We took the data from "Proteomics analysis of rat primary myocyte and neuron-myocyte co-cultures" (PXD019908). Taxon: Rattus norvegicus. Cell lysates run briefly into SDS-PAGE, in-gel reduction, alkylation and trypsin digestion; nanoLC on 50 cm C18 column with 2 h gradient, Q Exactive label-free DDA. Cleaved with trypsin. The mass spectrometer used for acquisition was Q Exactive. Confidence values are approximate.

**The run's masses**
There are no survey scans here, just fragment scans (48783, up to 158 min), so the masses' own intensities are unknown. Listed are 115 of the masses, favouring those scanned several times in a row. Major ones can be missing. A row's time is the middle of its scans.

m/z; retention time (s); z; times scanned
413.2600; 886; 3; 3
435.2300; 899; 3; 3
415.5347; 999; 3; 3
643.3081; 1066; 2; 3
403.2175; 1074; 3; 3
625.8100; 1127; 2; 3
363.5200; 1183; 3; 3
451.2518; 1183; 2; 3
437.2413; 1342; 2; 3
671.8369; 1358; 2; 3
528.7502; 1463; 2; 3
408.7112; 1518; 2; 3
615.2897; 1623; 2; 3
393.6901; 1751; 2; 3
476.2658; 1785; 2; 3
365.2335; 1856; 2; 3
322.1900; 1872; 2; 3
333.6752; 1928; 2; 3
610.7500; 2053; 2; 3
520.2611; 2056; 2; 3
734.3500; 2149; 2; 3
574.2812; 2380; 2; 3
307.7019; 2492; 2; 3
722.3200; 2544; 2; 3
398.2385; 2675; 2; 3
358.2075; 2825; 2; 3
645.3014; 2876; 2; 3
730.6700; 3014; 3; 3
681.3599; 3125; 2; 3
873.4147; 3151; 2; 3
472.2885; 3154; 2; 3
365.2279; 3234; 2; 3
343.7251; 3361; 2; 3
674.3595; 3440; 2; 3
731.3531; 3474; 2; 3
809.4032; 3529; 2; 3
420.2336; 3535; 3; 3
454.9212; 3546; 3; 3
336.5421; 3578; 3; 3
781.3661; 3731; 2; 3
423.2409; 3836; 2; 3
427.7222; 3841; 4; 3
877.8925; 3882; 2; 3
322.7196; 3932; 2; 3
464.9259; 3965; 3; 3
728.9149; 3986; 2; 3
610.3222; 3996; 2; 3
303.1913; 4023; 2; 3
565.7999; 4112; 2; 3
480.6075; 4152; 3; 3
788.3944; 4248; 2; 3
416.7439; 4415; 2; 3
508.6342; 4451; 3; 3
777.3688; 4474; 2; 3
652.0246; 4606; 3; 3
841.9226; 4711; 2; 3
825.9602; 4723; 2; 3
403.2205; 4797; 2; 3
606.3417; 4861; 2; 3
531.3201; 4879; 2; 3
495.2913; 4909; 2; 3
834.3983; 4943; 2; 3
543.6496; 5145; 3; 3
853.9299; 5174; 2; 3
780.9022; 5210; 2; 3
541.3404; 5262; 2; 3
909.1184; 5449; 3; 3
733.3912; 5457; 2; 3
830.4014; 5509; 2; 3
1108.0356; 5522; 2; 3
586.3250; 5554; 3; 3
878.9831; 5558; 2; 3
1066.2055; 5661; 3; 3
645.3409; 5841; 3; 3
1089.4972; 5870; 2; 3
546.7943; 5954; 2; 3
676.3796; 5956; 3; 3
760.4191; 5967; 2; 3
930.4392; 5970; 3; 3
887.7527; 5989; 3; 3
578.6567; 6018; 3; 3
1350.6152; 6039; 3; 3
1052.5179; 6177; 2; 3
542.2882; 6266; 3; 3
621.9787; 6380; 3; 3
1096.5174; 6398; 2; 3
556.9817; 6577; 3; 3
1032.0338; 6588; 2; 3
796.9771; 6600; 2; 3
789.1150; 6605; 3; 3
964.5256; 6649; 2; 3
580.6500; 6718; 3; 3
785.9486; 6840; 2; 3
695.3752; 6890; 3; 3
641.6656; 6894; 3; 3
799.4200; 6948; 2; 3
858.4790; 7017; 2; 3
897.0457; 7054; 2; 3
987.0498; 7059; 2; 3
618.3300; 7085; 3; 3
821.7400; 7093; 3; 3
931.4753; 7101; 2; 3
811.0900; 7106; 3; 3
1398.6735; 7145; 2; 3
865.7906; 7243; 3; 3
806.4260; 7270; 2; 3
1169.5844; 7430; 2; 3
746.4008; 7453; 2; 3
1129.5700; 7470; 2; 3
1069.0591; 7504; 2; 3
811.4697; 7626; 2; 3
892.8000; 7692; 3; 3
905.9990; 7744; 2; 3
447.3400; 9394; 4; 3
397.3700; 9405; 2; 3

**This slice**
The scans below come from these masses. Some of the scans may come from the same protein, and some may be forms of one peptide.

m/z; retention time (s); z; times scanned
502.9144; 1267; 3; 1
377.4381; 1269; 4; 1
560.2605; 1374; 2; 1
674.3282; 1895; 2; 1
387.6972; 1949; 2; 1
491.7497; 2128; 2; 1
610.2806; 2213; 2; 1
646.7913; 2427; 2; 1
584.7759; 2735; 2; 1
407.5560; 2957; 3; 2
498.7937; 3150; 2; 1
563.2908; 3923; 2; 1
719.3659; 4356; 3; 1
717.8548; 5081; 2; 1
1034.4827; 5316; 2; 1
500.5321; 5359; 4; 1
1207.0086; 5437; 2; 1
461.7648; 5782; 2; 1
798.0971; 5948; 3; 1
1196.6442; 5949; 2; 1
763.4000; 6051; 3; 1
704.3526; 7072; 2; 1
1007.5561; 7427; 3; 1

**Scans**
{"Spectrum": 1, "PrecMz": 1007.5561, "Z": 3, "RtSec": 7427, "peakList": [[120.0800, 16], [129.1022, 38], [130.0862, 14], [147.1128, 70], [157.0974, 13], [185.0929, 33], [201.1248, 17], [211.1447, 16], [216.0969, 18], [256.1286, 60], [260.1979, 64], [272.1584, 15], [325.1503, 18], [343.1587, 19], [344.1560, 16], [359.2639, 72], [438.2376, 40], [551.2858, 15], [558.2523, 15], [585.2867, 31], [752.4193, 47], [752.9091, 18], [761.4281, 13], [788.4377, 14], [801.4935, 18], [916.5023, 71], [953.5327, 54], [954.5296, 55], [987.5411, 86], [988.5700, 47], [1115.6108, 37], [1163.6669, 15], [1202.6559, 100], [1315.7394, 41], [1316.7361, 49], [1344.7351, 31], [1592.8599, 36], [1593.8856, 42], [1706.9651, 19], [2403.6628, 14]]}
Rank 1: SPASIEVLRPLEAASAILSQADSQQVVLK
Estimated confidence: 0.99
Alternative assignments: none
What each peak is: 147.1128 (y1), 260.1979 (y2), 359.2639 (y3), 801.4935 (y7), 916.5023 (y8), 987.5411 (y9), 1115.6108 (y10), 1202.6559 (y11), 1315.7394 (y12), 185.0929 (b2), 256.1286 (b3), 343.1587 (b4), 585.2867 (b6), 953.5327 (b9), 1163.6669 (b11), 761.4281 (b15++), 1592.8599 (b16), 129.1022 (y1-H2O), 130.0862 (y1-NH3), 325.1503 (b4-H2O), 438.2376 (b5-H2O), 752.4193 (b15-H2O++), 752.9091 (b15-NH3++), 788.4377 (b16-NH3++), 157.0974 (a2), 201.1248 (int(SI)), 211.1447 (int(PL)), 216.0969 (int(SQ)), 272.1584 (int(ASI)), 344.1560 (int(SQQ)), 954.5296 (b9 iso1), 1316.7361 (y12 iso1)

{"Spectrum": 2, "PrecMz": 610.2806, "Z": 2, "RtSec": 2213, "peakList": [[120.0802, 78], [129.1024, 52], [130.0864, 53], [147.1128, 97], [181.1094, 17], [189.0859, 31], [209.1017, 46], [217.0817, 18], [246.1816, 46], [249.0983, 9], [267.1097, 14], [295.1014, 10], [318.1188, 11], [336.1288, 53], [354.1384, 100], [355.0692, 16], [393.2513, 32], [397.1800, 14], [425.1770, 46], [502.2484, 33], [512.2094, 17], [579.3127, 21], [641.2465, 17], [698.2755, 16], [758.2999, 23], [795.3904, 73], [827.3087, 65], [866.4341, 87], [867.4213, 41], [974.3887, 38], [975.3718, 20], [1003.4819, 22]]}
Rank 1: SEHASEGEFVK
Estimated confidence: 0.99
Alternative assignments: none
What each peak is: 147.1128 (y1), 246.1816 (y2), 393.2513 (y3), 579.3127 (y5), 795.3904 (y7), 866.4341 (y8), 1003.4819 (y9), 502.2484 (y9++), 217.0817 (b2), 354.1384 (b3), 425.1770 (b4), 512.2094 (b5), 641.2465 (b6), 698.2755 (b7), 827.3087 (b8), 974.3887 (b9), 129.1024 (y1-H2O), 130.0864 (y1-NH3), 336.1288 (b3-H2O), 189.0859 (a2), 397.1800 (a4), 181.1094 (int(HA-CO)), 209.1017 (int(HA)), 249.0983 (int(EH-H2O)), 267.1097 (int(EH)), 120.0802 (imm(F))

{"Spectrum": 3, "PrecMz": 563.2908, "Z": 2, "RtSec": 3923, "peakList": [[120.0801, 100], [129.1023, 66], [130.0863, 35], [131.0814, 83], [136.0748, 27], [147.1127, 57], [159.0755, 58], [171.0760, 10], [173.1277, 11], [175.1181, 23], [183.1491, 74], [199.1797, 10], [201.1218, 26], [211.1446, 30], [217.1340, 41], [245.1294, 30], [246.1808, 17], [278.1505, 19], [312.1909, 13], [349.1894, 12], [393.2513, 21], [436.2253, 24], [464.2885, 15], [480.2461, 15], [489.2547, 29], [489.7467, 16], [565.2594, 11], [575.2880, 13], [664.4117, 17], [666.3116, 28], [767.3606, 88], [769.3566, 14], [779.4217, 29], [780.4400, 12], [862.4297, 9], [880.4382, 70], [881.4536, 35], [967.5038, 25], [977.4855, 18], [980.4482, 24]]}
Rank 1: SASTDSLAFVK
Estimated confidence: 0.99
Alternative assignments: none
What each peak is: 147.1127 (y1), 246.1808 (y2), 393.2513 (y3), 464.2885 (y4), 664.4117 (y6), 779.4217 (y7), 967.5038 (y9), 159.0755 (b2), 129.1023 (y1-H2O), 130.0863 (y1-NH3), 131.0814 (a2), 120.0801 (imm(F))

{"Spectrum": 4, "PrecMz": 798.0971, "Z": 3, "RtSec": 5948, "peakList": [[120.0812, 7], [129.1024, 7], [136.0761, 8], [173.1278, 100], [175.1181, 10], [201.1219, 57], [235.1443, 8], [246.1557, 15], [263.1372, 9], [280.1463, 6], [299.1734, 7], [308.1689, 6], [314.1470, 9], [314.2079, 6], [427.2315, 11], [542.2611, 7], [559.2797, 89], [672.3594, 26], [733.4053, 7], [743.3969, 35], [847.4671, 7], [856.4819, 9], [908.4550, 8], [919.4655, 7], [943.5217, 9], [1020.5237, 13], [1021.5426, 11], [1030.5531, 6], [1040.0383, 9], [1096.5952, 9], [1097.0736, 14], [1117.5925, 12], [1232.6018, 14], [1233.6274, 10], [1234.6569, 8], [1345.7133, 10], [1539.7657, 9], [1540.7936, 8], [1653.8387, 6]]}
Rank 1: TVLGQQILGHLDSSSLALPSEAR
Estimated confidence: 0.99
Alternative assignments: none
What each peak is: 175.1181 (y1), 246.1557 (y2), 559.2797 (y5), 280.1463 (y5++), 672.3594 (y6), 743.3969 (y7), 856.4819 (y8), 943.5217 (y9), 1030.5531 (y10), 1117.5925 (y11), 1232.6018 (y12), 1345.7133 (y13), 1539.7657 (y15), 1040.0383 (y20++), 1096.5952 (y21++), 201.1219 (b2), 314.2079 (b3), 542.2611 (y5-NH3), 173.1278 (a2), 308.1689 (int(LGH)), 314.1470 (int(GQQ))

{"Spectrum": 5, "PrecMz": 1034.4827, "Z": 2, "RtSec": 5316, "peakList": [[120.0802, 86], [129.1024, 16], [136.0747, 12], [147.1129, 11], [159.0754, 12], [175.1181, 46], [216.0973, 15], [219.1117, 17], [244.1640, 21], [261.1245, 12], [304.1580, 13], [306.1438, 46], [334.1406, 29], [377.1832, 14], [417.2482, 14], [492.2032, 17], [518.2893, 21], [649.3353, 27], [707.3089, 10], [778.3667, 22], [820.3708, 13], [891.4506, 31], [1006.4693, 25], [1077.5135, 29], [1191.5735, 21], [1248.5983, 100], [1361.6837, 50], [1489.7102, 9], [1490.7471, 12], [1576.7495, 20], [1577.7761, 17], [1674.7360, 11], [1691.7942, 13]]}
Rank 1: SAFADSQLGNADLEMTLER
Estimated confidence: 0.99
Alternative assignments: none
What each peak is: 175.1181 (y1), 304.1580 (y2), 417.2482 (y3), 518.2893 (y4), 649.3353 (y5), 778.3667 (y6), 891.4506 (y7), 1006.4693 (y8), 1077.5135 (y9), 1191.5735 (y10), 1248.5983 (y11), 1361.6837 (y12), 1489.7102 (y13), 1576.7495 (y14), 1691.7942 (y15), 159.0754 (b2), 306.1438 (b3), 377.1832 (b4), 492.2032 (b5), 707.3089 (b7), 820.3708 (b8), 1674.7360 (y15-NH3), 216.0973 (int(SQ)), 219.1117 (int(AF)), 120.0802 (imm(F))

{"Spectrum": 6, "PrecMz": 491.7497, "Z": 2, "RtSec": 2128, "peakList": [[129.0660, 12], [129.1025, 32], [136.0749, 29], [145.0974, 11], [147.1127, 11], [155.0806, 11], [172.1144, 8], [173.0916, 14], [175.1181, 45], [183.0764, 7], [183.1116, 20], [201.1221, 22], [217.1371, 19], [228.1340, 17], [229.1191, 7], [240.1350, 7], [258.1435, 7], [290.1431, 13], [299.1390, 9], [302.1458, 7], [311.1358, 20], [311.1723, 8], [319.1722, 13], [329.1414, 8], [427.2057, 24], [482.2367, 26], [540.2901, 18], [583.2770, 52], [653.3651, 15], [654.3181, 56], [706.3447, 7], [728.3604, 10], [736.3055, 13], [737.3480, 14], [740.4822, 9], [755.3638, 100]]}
Rank 1: AGVTATYGSR
Estimated confidence: 0.99
Alternative assignments: none
What each peak is: 175.1181 (y1), 319.1722 (y3), 482.2367 (y4), 583.2770 (y5), 654.3181 (y6), 755.3638 (y7), 129.0660 (b2), 228.1340 (b3), 302.1458 (y3-NH3), 737.3480 (y7-H2O), 311.1723 (b4-H2O), 145.0974 (int(TA-CO)), 155.0806 (int(TA-H2O)), 173.0916 (int(TA)), 183.1116 (int(VT-H2O)), 201.1221 (int(VT)), 240.1350 (int(GVT-H2O)), 258.1435 (int(GVT)), 136.0749 (imm(Y))

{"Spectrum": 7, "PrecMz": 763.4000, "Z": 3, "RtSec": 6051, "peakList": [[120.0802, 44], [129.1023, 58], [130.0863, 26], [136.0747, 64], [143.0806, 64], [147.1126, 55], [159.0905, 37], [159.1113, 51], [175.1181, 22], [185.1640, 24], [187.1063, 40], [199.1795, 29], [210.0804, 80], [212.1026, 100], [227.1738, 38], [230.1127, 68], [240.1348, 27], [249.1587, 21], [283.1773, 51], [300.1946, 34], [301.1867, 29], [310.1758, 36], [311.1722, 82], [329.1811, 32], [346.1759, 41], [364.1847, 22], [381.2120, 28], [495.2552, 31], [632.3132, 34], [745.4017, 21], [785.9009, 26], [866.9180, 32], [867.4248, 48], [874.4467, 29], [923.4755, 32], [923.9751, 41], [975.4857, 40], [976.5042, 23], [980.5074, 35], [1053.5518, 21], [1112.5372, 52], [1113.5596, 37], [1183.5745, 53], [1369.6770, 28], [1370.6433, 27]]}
Rank 1: AASVLLYSLWAHTELHNAYK with an M+1 precursor
Estimated confidence: 0.99
Alternative assignments: none
What each peak is: 147.1126 (y1), 310.1758 (y2), 381.2120 (y3), 495.2552 (y4), 632.3132 (y5), 745.4017 (y6), 874.4467 (y7), 975.4857 (y8), 1112.5372 (y9), 1183.5745 (y10), 1369.6770 (y11), 866.9180 (y14++), 923.4755 (y15++), 143.0806 (b2), 230.1127 (b3), 329.1811 (b4), 129.1023 (y1-H2O), 130.0863 (y1-NH3), 364.1847 (y3-NH3), 212.1026 (b3-H2O), 311.1722 (b4-H2O), 980.5074 (b18-H2O++), 301.1867 (a4), 159.1113 (int(SV-CO)), 187.1063 (int(SV)), 199.1795 (int(LL-CO)), 227.1738 (int(LL)), 136.0747 (imm(Y)), 159.0905 (imm(W)), 867.4248 (y14++ iso1), 923.9751 (y15++ iso1)

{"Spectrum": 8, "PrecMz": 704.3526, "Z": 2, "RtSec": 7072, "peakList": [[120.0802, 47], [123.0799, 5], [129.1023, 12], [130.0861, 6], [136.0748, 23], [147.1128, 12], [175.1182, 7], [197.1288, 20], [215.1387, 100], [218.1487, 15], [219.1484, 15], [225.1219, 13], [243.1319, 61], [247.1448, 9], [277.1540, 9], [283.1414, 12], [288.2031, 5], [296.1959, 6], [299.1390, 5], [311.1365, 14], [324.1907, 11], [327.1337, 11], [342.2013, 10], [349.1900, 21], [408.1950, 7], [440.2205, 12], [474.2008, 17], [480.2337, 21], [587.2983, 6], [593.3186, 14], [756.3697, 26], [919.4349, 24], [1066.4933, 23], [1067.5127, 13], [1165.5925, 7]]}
Rank 1: ELVFYYLMMAK
Estimated confidence: 0.99
Alternative assignments: none
What each peak is: 147.1128 (y1), 218.1487 (y2), 349.1900 (y3), 480.2337 (y4), 593.3186 (y5), 756.3697 (y6), 919.4349 (y7), 1066.4933 (y8), 1165.5925 (y9), 243.1319 (b2), 342.2013 (b3), 129.1023 (y1-H2O), 130.0861 (y1-NH3), 225.1219 (b2-H2O), 324.1907 (b3-H2O), 215.1387 (a2), 219.1484 (int(VF-CO)), 247.1448 (int(VF)), 277.1540 (int(YL)), 283.1414 (int(FY-CO)), 299.1390 (int(YY-CO)), 311.1365 (int(FY)), 327.1337 (int(YY)), 408.1950 (int(YLM)), 474.2008 (int(FYY)), 120.0802 (imm(F)), 136.0748 (imm(Y))

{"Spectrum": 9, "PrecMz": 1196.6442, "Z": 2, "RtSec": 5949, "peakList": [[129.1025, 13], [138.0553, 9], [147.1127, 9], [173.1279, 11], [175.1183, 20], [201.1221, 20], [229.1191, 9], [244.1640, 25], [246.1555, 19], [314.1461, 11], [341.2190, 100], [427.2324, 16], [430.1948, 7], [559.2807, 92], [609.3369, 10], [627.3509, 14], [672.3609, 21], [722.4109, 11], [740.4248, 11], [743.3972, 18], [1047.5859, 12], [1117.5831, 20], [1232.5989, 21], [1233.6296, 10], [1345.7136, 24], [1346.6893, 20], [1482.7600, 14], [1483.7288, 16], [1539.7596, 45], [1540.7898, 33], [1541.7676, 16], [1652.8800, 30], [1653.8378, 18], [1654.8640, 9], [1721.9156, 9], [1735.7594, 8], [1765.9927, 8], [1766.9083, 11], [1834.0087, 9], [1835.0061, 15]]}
The same neutral mass as scan 4, at another charge and at about the same time. Shared peaks include that scan's y2, y5, y6, y7, y11, y12, y13 and y15.
Rank 1: TVLGQQILGHLDSSSLALPSEAR
Estimated confidence: 0.99
Alternative assignments: none
What each peak is: 175.1183 (y1), 246.1555 (y2), 559.2807 (y5), 672.3609 (y6), 743.3972 (y7), 1117.5831 (y11), 1232.5989 (y12), 1345.7136 (y13), 1482.7600 (y14), 1539.7596 (y15), 1652.8800 (y16), 201.1221 (b2), 627.3509 (b6), 740.4248 (b7), 1047.5859 (b10), 1834.0087 (b18), 609.3369 (b6-H2O), 722.4109 (b7-H2O), 173.1279 (a2), 229.1191 (int(LD)), 314.1461 (int(GQQ)), 1835.0061 (b18 iso1)

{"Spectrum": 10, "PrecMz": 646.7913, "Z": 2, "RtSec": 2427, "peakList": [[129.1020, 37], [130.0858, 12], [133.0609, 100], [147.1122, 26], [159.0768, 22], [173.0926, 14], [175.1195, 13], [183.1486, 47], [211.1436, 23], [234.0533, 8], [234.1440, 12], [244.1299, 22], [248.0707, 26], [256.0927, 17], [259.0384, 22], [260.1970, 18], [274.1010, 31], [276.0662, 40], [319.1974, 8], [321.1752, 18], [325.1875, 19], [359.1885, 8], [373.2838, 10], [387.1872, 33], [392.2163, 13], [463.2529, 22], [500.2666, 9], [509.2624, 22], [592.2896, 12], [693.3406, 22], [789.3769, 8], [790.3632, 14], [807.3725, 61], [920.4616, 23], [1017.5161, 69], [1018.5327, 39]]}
Rank 1: DC[Carbamidomethyl]PLNTEAASSK
Estimated confidence: 0.99
Alternative assignments: none
What each peak is: 147.1122 (y1), 234.1440 (y2), 321.1752 (y3), 392.2163 (y4), 463.2529 (y5), 592.2896 (y6), 693.3406 (y7), 807.3725 (y8), 920.4616 (y9), 1017.5161 (y10), 509.2624 (y10++), 276.0662 (b2), 129.1020 (y1-H2O), 130.0858 (y1-NH3), 789.3769 (y8-H2O), 790.3632 (y8-NH3), 500.2666 (y10-H2O++), 248.0707 (a2), 159.0768 (int(AS)), 183.1486 (int(PL-CO)), 211.1436 (int(PL)), 325.1875 (int(PLN))

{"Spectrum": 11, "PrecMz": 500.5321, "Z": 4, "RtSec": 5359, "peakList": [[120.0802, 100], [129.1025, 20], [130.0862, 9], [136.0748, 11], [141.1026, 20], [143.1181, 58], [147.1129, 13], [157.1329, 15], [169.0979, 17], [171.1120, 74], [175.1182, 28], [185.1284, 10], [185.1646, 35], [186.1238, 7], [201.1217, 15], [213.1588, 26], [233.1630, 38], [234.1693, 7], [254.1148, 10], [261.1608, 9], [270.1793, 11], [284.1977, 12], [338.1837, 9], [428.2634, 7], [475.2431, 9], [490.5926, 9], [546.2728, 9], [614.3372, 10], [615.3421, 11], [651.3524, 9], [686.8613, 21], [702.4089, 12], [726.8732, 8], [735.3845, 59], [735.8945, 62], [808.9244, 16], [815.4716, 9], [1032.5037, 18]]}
Rank 1: VAVLFPALRPGGFQAHYR
Estimated confidence: 0.99
Alternative assignments: none
What each peak is: 175.1182 (y1), 338.1837 (y2), 475.2431 (y3), 546.2728 (y4), 1032.5037 (y9), 651.3524 (y11++), 686.8613 (y12++), 735.3845 (y13++), 490.5926 (y13+++), 808.9244 (y14++), 171.1120 (b2), 270.1793 (b3), 726.8732 (y13-NH3++), 143.1181 (a2), 141.1026 (int(PA-CO)), 157.1329 (int(AL-CO)), 169.0979 (int(PA)), 185.1284 (int(AL)), 185.1646 (int(VL-CO)), 213.1588 (int(VL)), 233.1630 (int(LF-CO)), 261.1608 (int(LF)), 284.1977 (int(AVL)), 120.0802 (imm(F)), 136.0748 (imm(Y))

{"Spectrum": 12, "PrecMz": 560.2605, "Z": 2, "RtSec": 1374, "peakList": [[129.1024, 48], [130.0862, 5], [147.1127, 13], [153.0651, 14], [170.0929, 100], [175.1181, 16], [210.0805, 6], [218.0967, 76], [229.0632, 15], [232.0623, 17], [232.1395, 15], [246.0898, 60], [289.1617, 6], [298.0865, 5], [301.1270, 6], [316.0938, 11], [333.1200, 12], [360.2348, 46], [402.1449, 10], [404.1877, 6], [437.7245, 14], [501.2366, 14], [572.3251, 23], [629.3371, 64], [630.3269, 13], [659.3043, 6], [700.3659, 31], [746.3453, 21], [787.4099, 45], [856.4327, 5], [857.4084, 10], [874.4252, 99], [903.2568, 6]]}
Rank 1: NMSSAGPDGRK
Estimated confidence: 0.99
Alternative assignments: none
What each peak is: 147.1127 (y1), 360.2348 (y3), 572.3251 (y5), 629.3371 (y6), 700.3659 (y7), 787.4099 (y8), 874.4252 (y9), 437.7245 (y9++), 246.0898 (b2), 333.1200 (b3), 129.1024 (y1-H2O), 130.0862 (y1-NH3), 856.4327 (y9-H2O), 857.4084 (y9-NH3), 229.0632 (b2-NH3), 316.0938 (b3-NH3), 402.1449 (b4-H2O), 218.0967 (a2)

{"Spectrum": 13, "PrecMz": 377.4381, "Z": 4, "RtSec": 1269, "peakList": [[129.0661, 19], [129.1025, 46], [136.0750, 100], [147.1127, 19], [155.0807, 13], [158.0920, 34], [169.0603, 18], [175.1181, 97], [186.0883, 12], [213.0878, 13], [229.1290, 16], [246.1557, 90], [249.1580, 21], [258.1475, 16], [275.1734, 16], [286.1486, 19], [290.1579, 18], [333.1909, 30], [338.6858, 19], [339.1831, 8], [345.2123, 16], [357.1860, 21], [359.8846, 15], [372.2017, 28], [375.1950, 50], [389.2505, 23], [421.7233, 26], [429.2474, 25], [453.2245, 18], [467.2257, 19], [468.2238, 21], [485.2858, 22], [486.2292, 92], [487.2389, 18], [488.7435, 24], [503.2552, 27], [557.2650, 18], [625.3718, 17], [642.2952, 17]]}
Rank 1: REHRPPC[Carbamidomethyl]AQEAR
Estimated confidence: 0.99
Alternative assignments: none
What each peak is: 175.1181 (y1), 246.1557 (y2), 375.1950 (y3), 503.2552 (y4), 286.1486 (b2), 290.1579 (b4++), 338.6858 (b5++), 467.2257 (b7++), 158.0920 (y1-NH3), 229.1290 (y2-NH3), 357.1860 (y3-H2O), 486.2292 (y4-NH3), 557.2650 (y5-NH3)

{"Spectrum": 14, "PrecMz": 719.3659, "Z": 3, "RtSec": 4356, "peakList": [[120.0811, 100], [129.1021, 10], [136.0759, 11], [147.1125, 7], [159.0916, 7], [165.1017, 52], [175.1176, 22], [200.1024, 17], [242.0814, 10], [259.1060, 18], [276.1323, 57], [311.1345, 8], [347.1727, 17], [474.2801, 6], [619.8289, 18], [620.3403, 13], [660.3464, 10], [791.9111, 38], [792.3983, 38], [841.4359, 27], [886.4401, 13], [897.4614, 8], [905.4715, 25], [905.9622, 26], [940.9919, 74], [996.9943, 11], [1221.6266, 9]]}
Rank 1: FQAQVSQEPVRPEGELWR
Estimated confidence: 0.99
Alternative assignments: none
What each peak is: 175.1176 (y1), 474.2801 (y3), 660.3464 (y5), 886.4401 (y7), 619.8289 (y10++), 791.9111 (y13++), 841.4359 (y14++), 905.4715 (y15++), 940.9919 (y16++), 276.1323 (b2), 347.1727 (b3), 1221.6266 (y10-NH3), 259.1060 (b2-NH3), 200.1024 (int(QA)), 120.0811 (imm(F)), 159.0916 (imm(W))

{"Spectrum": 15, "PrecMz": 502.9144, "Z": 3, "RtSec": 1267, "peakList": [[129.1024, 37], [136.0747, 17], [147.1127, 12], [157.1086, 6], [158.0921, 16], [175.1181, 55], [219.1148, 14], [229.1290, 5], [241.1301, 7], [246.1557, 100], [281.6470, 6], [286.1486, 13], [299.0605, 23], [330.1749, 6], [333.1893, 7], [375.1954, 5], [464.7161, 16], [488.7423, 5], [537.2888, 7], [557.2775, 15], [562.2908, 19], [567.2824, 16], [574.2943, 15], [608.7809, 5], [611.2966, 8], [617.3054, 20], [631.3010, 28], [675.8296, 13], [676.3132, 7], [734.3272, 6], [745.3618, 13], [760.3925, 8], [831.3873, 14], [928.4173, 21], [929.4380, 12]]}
The same neutral mass as scan 13, at another charge and at about the same time. The peaks in common include scan 13's b2, y1, y2 and y3.
Rank 1: REHRPPC[Carbamidomethyl]AQEAR
Estimated confidence: 0.99
Alternative assignments: none
What each peak is: 175.1181 (y1), 246.1557 (y2), 375.1954 (y3), 574.2943 (y5), 734.3272 (y6), 831.3873 (y7), 928.4173 (y8), 464.7161 (y8++), 611.2966 (y10++), 675.8296 (y11++), 286.1486 (b2), 631.3010 (b10++), 157.1086 (y1-H2O), 158.0921 (y1-NH3), 229.1290 (y2-NH3), 557.2775 (y5-NH3), 562.2908 (b4-NH3), 281.6470 (b4-NH3++), 330.1749 (b5-NH3++)

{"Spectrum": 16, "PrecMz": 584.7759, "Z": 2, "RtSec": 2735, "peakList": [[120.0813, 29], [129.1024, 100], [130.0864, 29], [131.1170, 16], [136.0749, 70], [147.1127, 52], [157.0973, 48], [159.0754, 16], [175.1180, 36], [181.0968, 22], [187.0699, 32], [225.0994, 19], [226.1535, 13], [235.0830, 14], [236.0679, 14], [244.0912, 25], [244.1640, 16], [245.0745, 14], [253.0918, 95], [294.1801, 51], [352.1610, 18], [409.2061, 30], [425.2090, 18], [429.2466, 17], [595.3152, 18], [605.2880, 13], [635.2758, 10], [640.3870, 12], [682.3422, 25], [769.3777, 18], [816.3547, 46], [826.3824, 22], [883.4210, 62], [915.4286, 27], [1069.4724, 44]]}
Rank 1: VGEGGSSSVDFK
Estimated confidence: 0.99
Alternative assignments: none
What each peak is: 147.1127 (y1), 294.1801 (y2), 409.2061 (y3), 595.3152 (y5), 682.3422 (y6), 769.3777 (y7), 826.3824 (y8), 883.4210 (y9), 1069.4724 (y11), 157.0973 (b2), 130.0864 (y1-NH3), 129.1024 (a2), 159.0754 (int(GE-CO)), 187.0699 (int(GE)), 244.0912 (int(GEG)), 120.0813 (imm(F))

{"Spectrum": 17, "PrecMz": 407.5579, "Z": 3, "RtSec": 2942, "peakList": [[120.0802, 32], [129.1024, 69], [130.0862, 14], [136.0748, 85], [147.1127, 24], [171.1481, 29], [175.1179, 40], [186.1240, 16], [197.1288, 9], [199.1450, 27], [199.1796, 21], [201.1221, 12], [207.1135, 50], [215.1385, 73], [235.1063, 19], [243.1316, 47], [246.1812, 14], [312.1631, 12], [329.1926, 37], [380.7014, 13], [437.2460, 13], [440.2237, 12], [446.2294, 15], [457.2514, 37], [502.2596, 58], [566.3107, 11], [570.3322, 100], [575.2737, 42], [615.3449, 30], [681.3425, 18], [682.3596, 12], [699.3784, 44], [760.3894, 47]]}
Rank 1: AYLLGKEEAAR
Estimated confidence: 0.99
Alternative assignments: none
What each peak is: 175.1179 (y1), 446.2294 (y4), 575.2737 (y5), 760.3894 (y7), 380.7014 (y7++), 437.2460 (y8++), 235.1063 (b2), 566.3107 (y10-H2O++), 207.1135 (a2), 136.0748 (imm(Y))

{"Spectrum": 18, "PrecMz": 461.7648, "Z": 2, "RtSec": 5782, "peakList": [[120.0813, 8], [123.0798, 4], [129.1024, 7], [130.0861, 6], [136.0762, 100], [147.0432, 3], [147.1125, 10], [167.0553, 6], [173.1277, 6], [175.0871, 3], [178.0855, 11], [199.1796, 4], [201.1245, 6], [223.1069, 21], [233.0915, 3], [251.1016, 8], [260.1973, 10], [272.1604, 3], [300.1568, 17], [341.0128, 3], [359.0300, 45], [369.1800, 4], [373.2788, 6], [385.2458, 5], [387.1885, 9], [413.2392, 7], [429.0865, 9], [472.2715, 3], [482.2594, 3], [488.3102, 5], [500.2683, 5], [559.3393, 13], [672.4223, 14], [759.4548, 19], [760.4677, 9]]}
Rank 1: YSLADLLK
Estimated confidence: 0.99
Alternative assignments: none
What each peak is: 147.1125 (y1), 260.1973 (y2), 373.2788 (y3), 488.3102 (y4), 559.3393 (y5), 672.4223 (y6), 759.4548 (y7), 251.1016 (b2), 129.1024 (y1-H2O), 130.0861 (y1-NH3), 233.0915 (b2-H2O), 223.1069 (a2), 173.1277 (int(SL-CO)), 201.1245 (int(SL)), 272.1604 (int(SLA)), 387.1885 (int(SLAD)), 413.2392 (int(LADL)), 136.0762 (imm(Y))

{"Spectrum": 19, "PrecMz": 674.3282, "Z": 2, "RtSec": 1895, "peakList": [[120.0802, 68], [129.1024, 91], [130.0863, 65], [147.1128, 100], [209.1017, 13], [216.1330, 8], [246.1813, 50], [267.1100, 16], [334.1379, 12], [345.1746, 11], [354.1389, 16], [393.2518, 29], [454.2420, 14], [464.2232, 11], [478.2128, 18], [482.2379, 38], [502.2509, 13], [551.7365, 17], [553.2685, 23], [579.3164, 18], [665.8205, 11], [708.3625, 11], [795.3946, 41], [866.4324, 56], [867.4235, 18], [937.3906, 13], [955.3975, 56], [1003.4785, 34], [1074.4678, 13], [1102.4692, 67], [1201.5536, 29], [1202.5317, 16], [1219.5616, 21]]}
Compared with scan 2, this peptide measures about 128.10 Da heavier. The peaks in common include that scan's y1, y2, y3, y5, y7, y8, y9 and y9++. Shifted by that mass: scan 2's b2 to 345.1746 (b3 here), b3 to 482.2379 (b4 here), b4 to 553.2685 (b5 here), b8 to 955.3975 (b9 here), b9 to 1102.4692 (b10 here).
Rank 1: KSEHASEGEFVK
Estimated confidence: 0.99
Alternative assignments: none
What each peak is: 147.1128 (y1), 246.1813 (y2), 393.2518 (y3), 579.3164 (y5), 708.3625 (y6), 795.3946 (y7), 866.4324 (y8), 1003.4785 (y9), 502.2509 (y9++), 1219.5616 (y11), 216.1330 (b2), 345.1746 (b3), 482.2379 (b4), 553.2685 (b5), 955.3975 (b9), 478.2128 (b9++), 1102.4692 (b10), 551.7365 (b10++), 1201.5536 (b11), 129.1024 (y1-H2O), 130.0863 (y1-NH3), 1202.5317 (y11-NH3), 464.2232 (b4-H2O), 937.3906 (b9-H2O), 454.2420 (a4), 665.8205 (precursor-NH3++), 209.1017 (int(HA)), 267.1100 (int(EH)), 334.1379 (int(GEF)), 354.1389 (int(SEH)), 120.0802 (imm(F))

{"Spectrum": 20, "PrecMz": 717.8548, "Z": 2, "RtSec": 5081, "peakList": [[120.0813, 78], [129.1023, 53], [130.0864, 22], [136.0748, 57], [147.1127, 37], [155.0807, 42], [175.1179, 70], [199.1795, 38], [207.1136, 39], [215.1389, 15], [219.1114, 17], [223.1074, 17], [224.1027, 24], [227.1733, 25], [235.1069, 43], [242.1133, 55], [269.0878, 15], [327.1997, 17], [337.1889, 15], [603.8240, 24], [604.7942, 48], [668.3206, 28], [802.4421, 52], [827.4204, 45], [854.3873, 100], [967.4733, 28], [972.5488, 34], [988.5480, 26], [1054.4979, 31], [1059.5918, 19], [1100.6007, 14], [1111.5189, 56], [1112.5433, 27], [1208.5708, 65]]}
Rank 1: [Acetyl]-AIPGSLGEC[Carbamidomethyl]GYIR
Estimated confidence: 0.99
Alternative assignments: none
What each peak is: 175.1179 (y1), 668.3206 (y5), 854.3873 (y7), 967.4733 (y8), 1054.4979 (y9), 1111.5189 (y10), 1208.5708 (y11), 604.7942 (y11++), 224.1027 (int(PGS-H2O)), 242.1133 (int(PGS)), 136.0748 (imm(Y))

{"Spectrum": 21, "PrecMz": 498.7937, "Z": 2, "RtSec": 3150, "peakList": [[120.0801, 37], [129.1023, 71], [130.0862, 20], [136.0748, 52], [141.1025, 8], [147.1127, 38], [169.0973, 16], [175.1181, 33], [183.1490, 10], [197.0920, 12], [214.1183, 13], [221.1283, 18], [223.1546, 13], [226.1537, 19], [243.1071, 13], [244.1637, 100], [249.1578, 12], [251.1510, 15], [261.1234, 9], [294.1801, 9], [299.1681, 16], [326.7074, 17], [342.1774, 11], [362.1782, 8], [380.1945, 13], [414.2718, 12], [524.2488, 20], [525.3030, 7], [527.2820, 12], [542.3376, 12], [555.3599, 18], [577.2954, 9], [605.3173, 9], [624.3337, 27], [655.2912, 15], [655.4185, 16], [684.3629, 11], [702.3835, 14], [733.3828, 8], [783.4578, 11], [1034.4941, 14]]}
Rank 1: VNQLQGIPK
Estimated confidence: 0.99
Alternative assignments: none
What each peak is: 147.1127 (y1), 244.1637 (y2), 414.2718 (y4), 542.3376 (y5), 655.4185 (y6), 783.4578 (y7), 214.1183 (b2), 342.1774 (b3), 129.1023 (y1-H2O), 130.0862 (y1-NH3), 226.1537 (y2-H2O), 525.3030 (y5-NH3), 197.0920 (b2-NH3)

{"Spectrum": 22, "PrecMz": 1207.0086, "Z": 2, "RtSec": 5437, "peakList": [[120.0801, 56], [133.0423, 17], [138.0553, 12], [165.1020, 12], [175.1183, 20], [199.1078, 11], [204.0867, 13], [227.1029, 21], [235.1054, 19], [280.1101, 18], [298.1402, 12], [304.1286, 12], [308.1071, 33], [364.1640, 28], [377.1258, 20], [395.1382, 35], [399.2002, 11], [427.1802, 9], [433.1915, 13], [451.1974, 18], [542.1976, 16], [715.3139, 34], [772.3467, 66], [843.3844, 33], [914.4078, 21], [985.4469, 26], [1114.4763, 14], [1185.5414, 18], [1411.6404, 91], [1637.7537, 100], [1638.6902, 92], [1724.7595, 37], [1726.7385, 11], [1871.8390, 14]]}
Rank 1: FSFC[Carbamidomethyl]FSPEPEAEAAAGPGPC[Carbamidomethyl]ER
Estimated confidence: 0.99
Alternative assignments: none
What each peak is: 175.1183 (y1), 715.3139 (y6), 772.3467 (y7), 843.3844 (y8), 914.4078 (y9), 985.4469 (y10), 1114.4763 (y11), 1185.5414 (y12), 1411.6404 (y14), 1637.7537 (y16), 1724.7595 (y17), 1871.8390 (y18), 235.1054 (b2), 542.1976 (b4), 364.1640 (b3-H2O), 199.1078 (int(PE-CO)), 227.1029 (int(PE)), 280.1101 (int(FC[Carbamidomethyl]-CO)), 298.1402 (int(PEA)), 308.1071 (int(FC[Carbamidomethyl])), 377.1258 (int(SFC[Carbamidomethyl]-H2O)), 395.1382 (int(SFC[Carbamidomethyl])), 427.1802 (int(EPEA)), 120.0801 (imm(F)), 133.0423 (imm(C(cam)))

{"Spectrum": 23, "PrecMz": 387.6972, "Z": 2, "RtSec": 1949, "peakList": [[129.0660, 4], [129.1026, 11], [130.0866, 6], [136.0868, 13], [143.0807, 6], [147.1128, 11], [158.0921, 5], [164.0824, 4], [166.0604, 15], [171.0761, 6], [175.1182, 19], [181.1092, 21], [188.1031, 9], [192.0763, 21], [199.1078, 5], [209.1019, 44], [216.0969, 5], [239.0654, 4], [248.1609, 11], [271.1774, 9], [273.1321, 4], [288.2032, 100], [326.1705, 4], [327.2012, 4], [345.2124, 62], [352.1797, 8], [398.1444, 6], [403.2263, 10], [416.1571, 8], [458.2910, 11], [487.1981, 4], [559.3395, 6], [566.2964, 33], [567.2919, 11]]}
Rank 1: [Formyl]-AVC[Carbamidomethyl]GALR
Estimated confidence: 0.90
Alternative assignments: none
What each peak is: 175.1182 (y1), 288.2032 (y2), 199.1078 (b2), 416.1571 (b4), 487.1981 (b5), 158.0921 (y1-NH3), 271.1774 (y2-NH3), 398.1444 (b4-H2O)

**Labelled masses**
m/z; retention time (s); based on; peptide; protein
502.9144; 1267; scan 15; REHRPPC[Carbamidomethyl]AQEAR; Sqstm1
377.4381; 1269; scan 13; REHRPPC[Carbamidomethyl]AQEAR; Sqstm1
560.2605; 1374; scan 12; NMSSAGPDGRK; Pkp2 (or a close relative)
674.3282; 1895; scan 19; KSEHASEGEFVK; Bsg
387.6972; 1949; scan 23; [Formyl]-AVC[Carbamidomethyl]GALR; Pkp2 (or a close relative)
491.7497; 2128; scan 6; AGVTATYGSR; Pkp2 (or a close relative)
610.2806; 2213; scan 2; SEHASEGEFVK; Bsg
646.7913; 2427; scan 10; DC[Carbamidomethyl]PLNTEAASSK; Ap1b1
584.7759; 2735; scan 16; VGEGGSSSVDFK; Huwe1
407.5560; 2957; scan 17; AYLLGKEEAAR; Sqstm1
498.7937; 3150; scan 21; VNQLQGIPK; Pkp2 (or a close relative)
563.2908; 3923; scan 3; SASTDSLAFVK; Crat
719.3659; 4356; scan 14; FQAQVSQEPVRPEGELWR; Hhatl
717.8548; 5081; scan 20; [Acetyl]-AIPGSLGEC[Carbamidomethyl]GYIR; Pkp2 (or a close relative)
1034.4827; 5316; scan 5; SAFADSQLGNADLEMTLER; Pkp2
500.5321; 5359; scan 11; VAVLFPALRPGGFQAHYR; Sqstm1
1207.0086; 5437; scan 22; FSFC[Carbamidomethyl]FSPEPEAEAAAGPGPC[Carbamidomethyl]ER; Sqstm1
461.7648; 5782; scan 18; YSLADLLK; Hhatl
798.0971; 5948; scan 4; TVLGQQILGHLDSSSLALPSEAR; Pkp2 (or a close relative)
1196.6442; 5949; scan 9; TVLGQQILGHLDSSSLALPSEAR; Pkp2 (or a close relative)
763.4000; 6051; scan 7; AASVLLYSLWAHTELHNAYK with an M+1 precursor; Pkp2 (or a close relative)
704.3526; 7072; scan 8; ELVFYYLMMAK; A2m
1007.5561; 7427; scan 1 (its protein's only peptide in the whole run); SPASIEVLRPLEAASAILSQADSQQVVLK; Gnl3 (rests on one peptide)

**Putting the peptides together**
- Scans 2 and 19: 2 peptides of Basigin (Bsg, P26453). These scans cover residues 228-239 of its 388 residues.
- Scans 4, 5, 6, 7, 9, 12, 20, 21 and 23: 8 peptides of Isoform 2 of Plakophilin-2 (Pkp2, F1M7L9-2). These scans cover residues 2-37, 113-122, 295-313, 349-357, 372-378, 478-488 and 753-772 of its 795 residues. 7 of the peptides could also come from a close relative.
- Scans 11, 13, 15, 17 and 22: 4 peptides of Sequestosome-1 (Sqstm1, O08623). These scans cover residues 8-18, 23-44, 49-66 and 105-116 of its 439 residues.
- Scans 14 and 18: 2 peptides of Hedgehog acyltransferase-like (Hhatl, D4A9P9). These scans cover residues 202-209 and 228-245 of its 503 residues.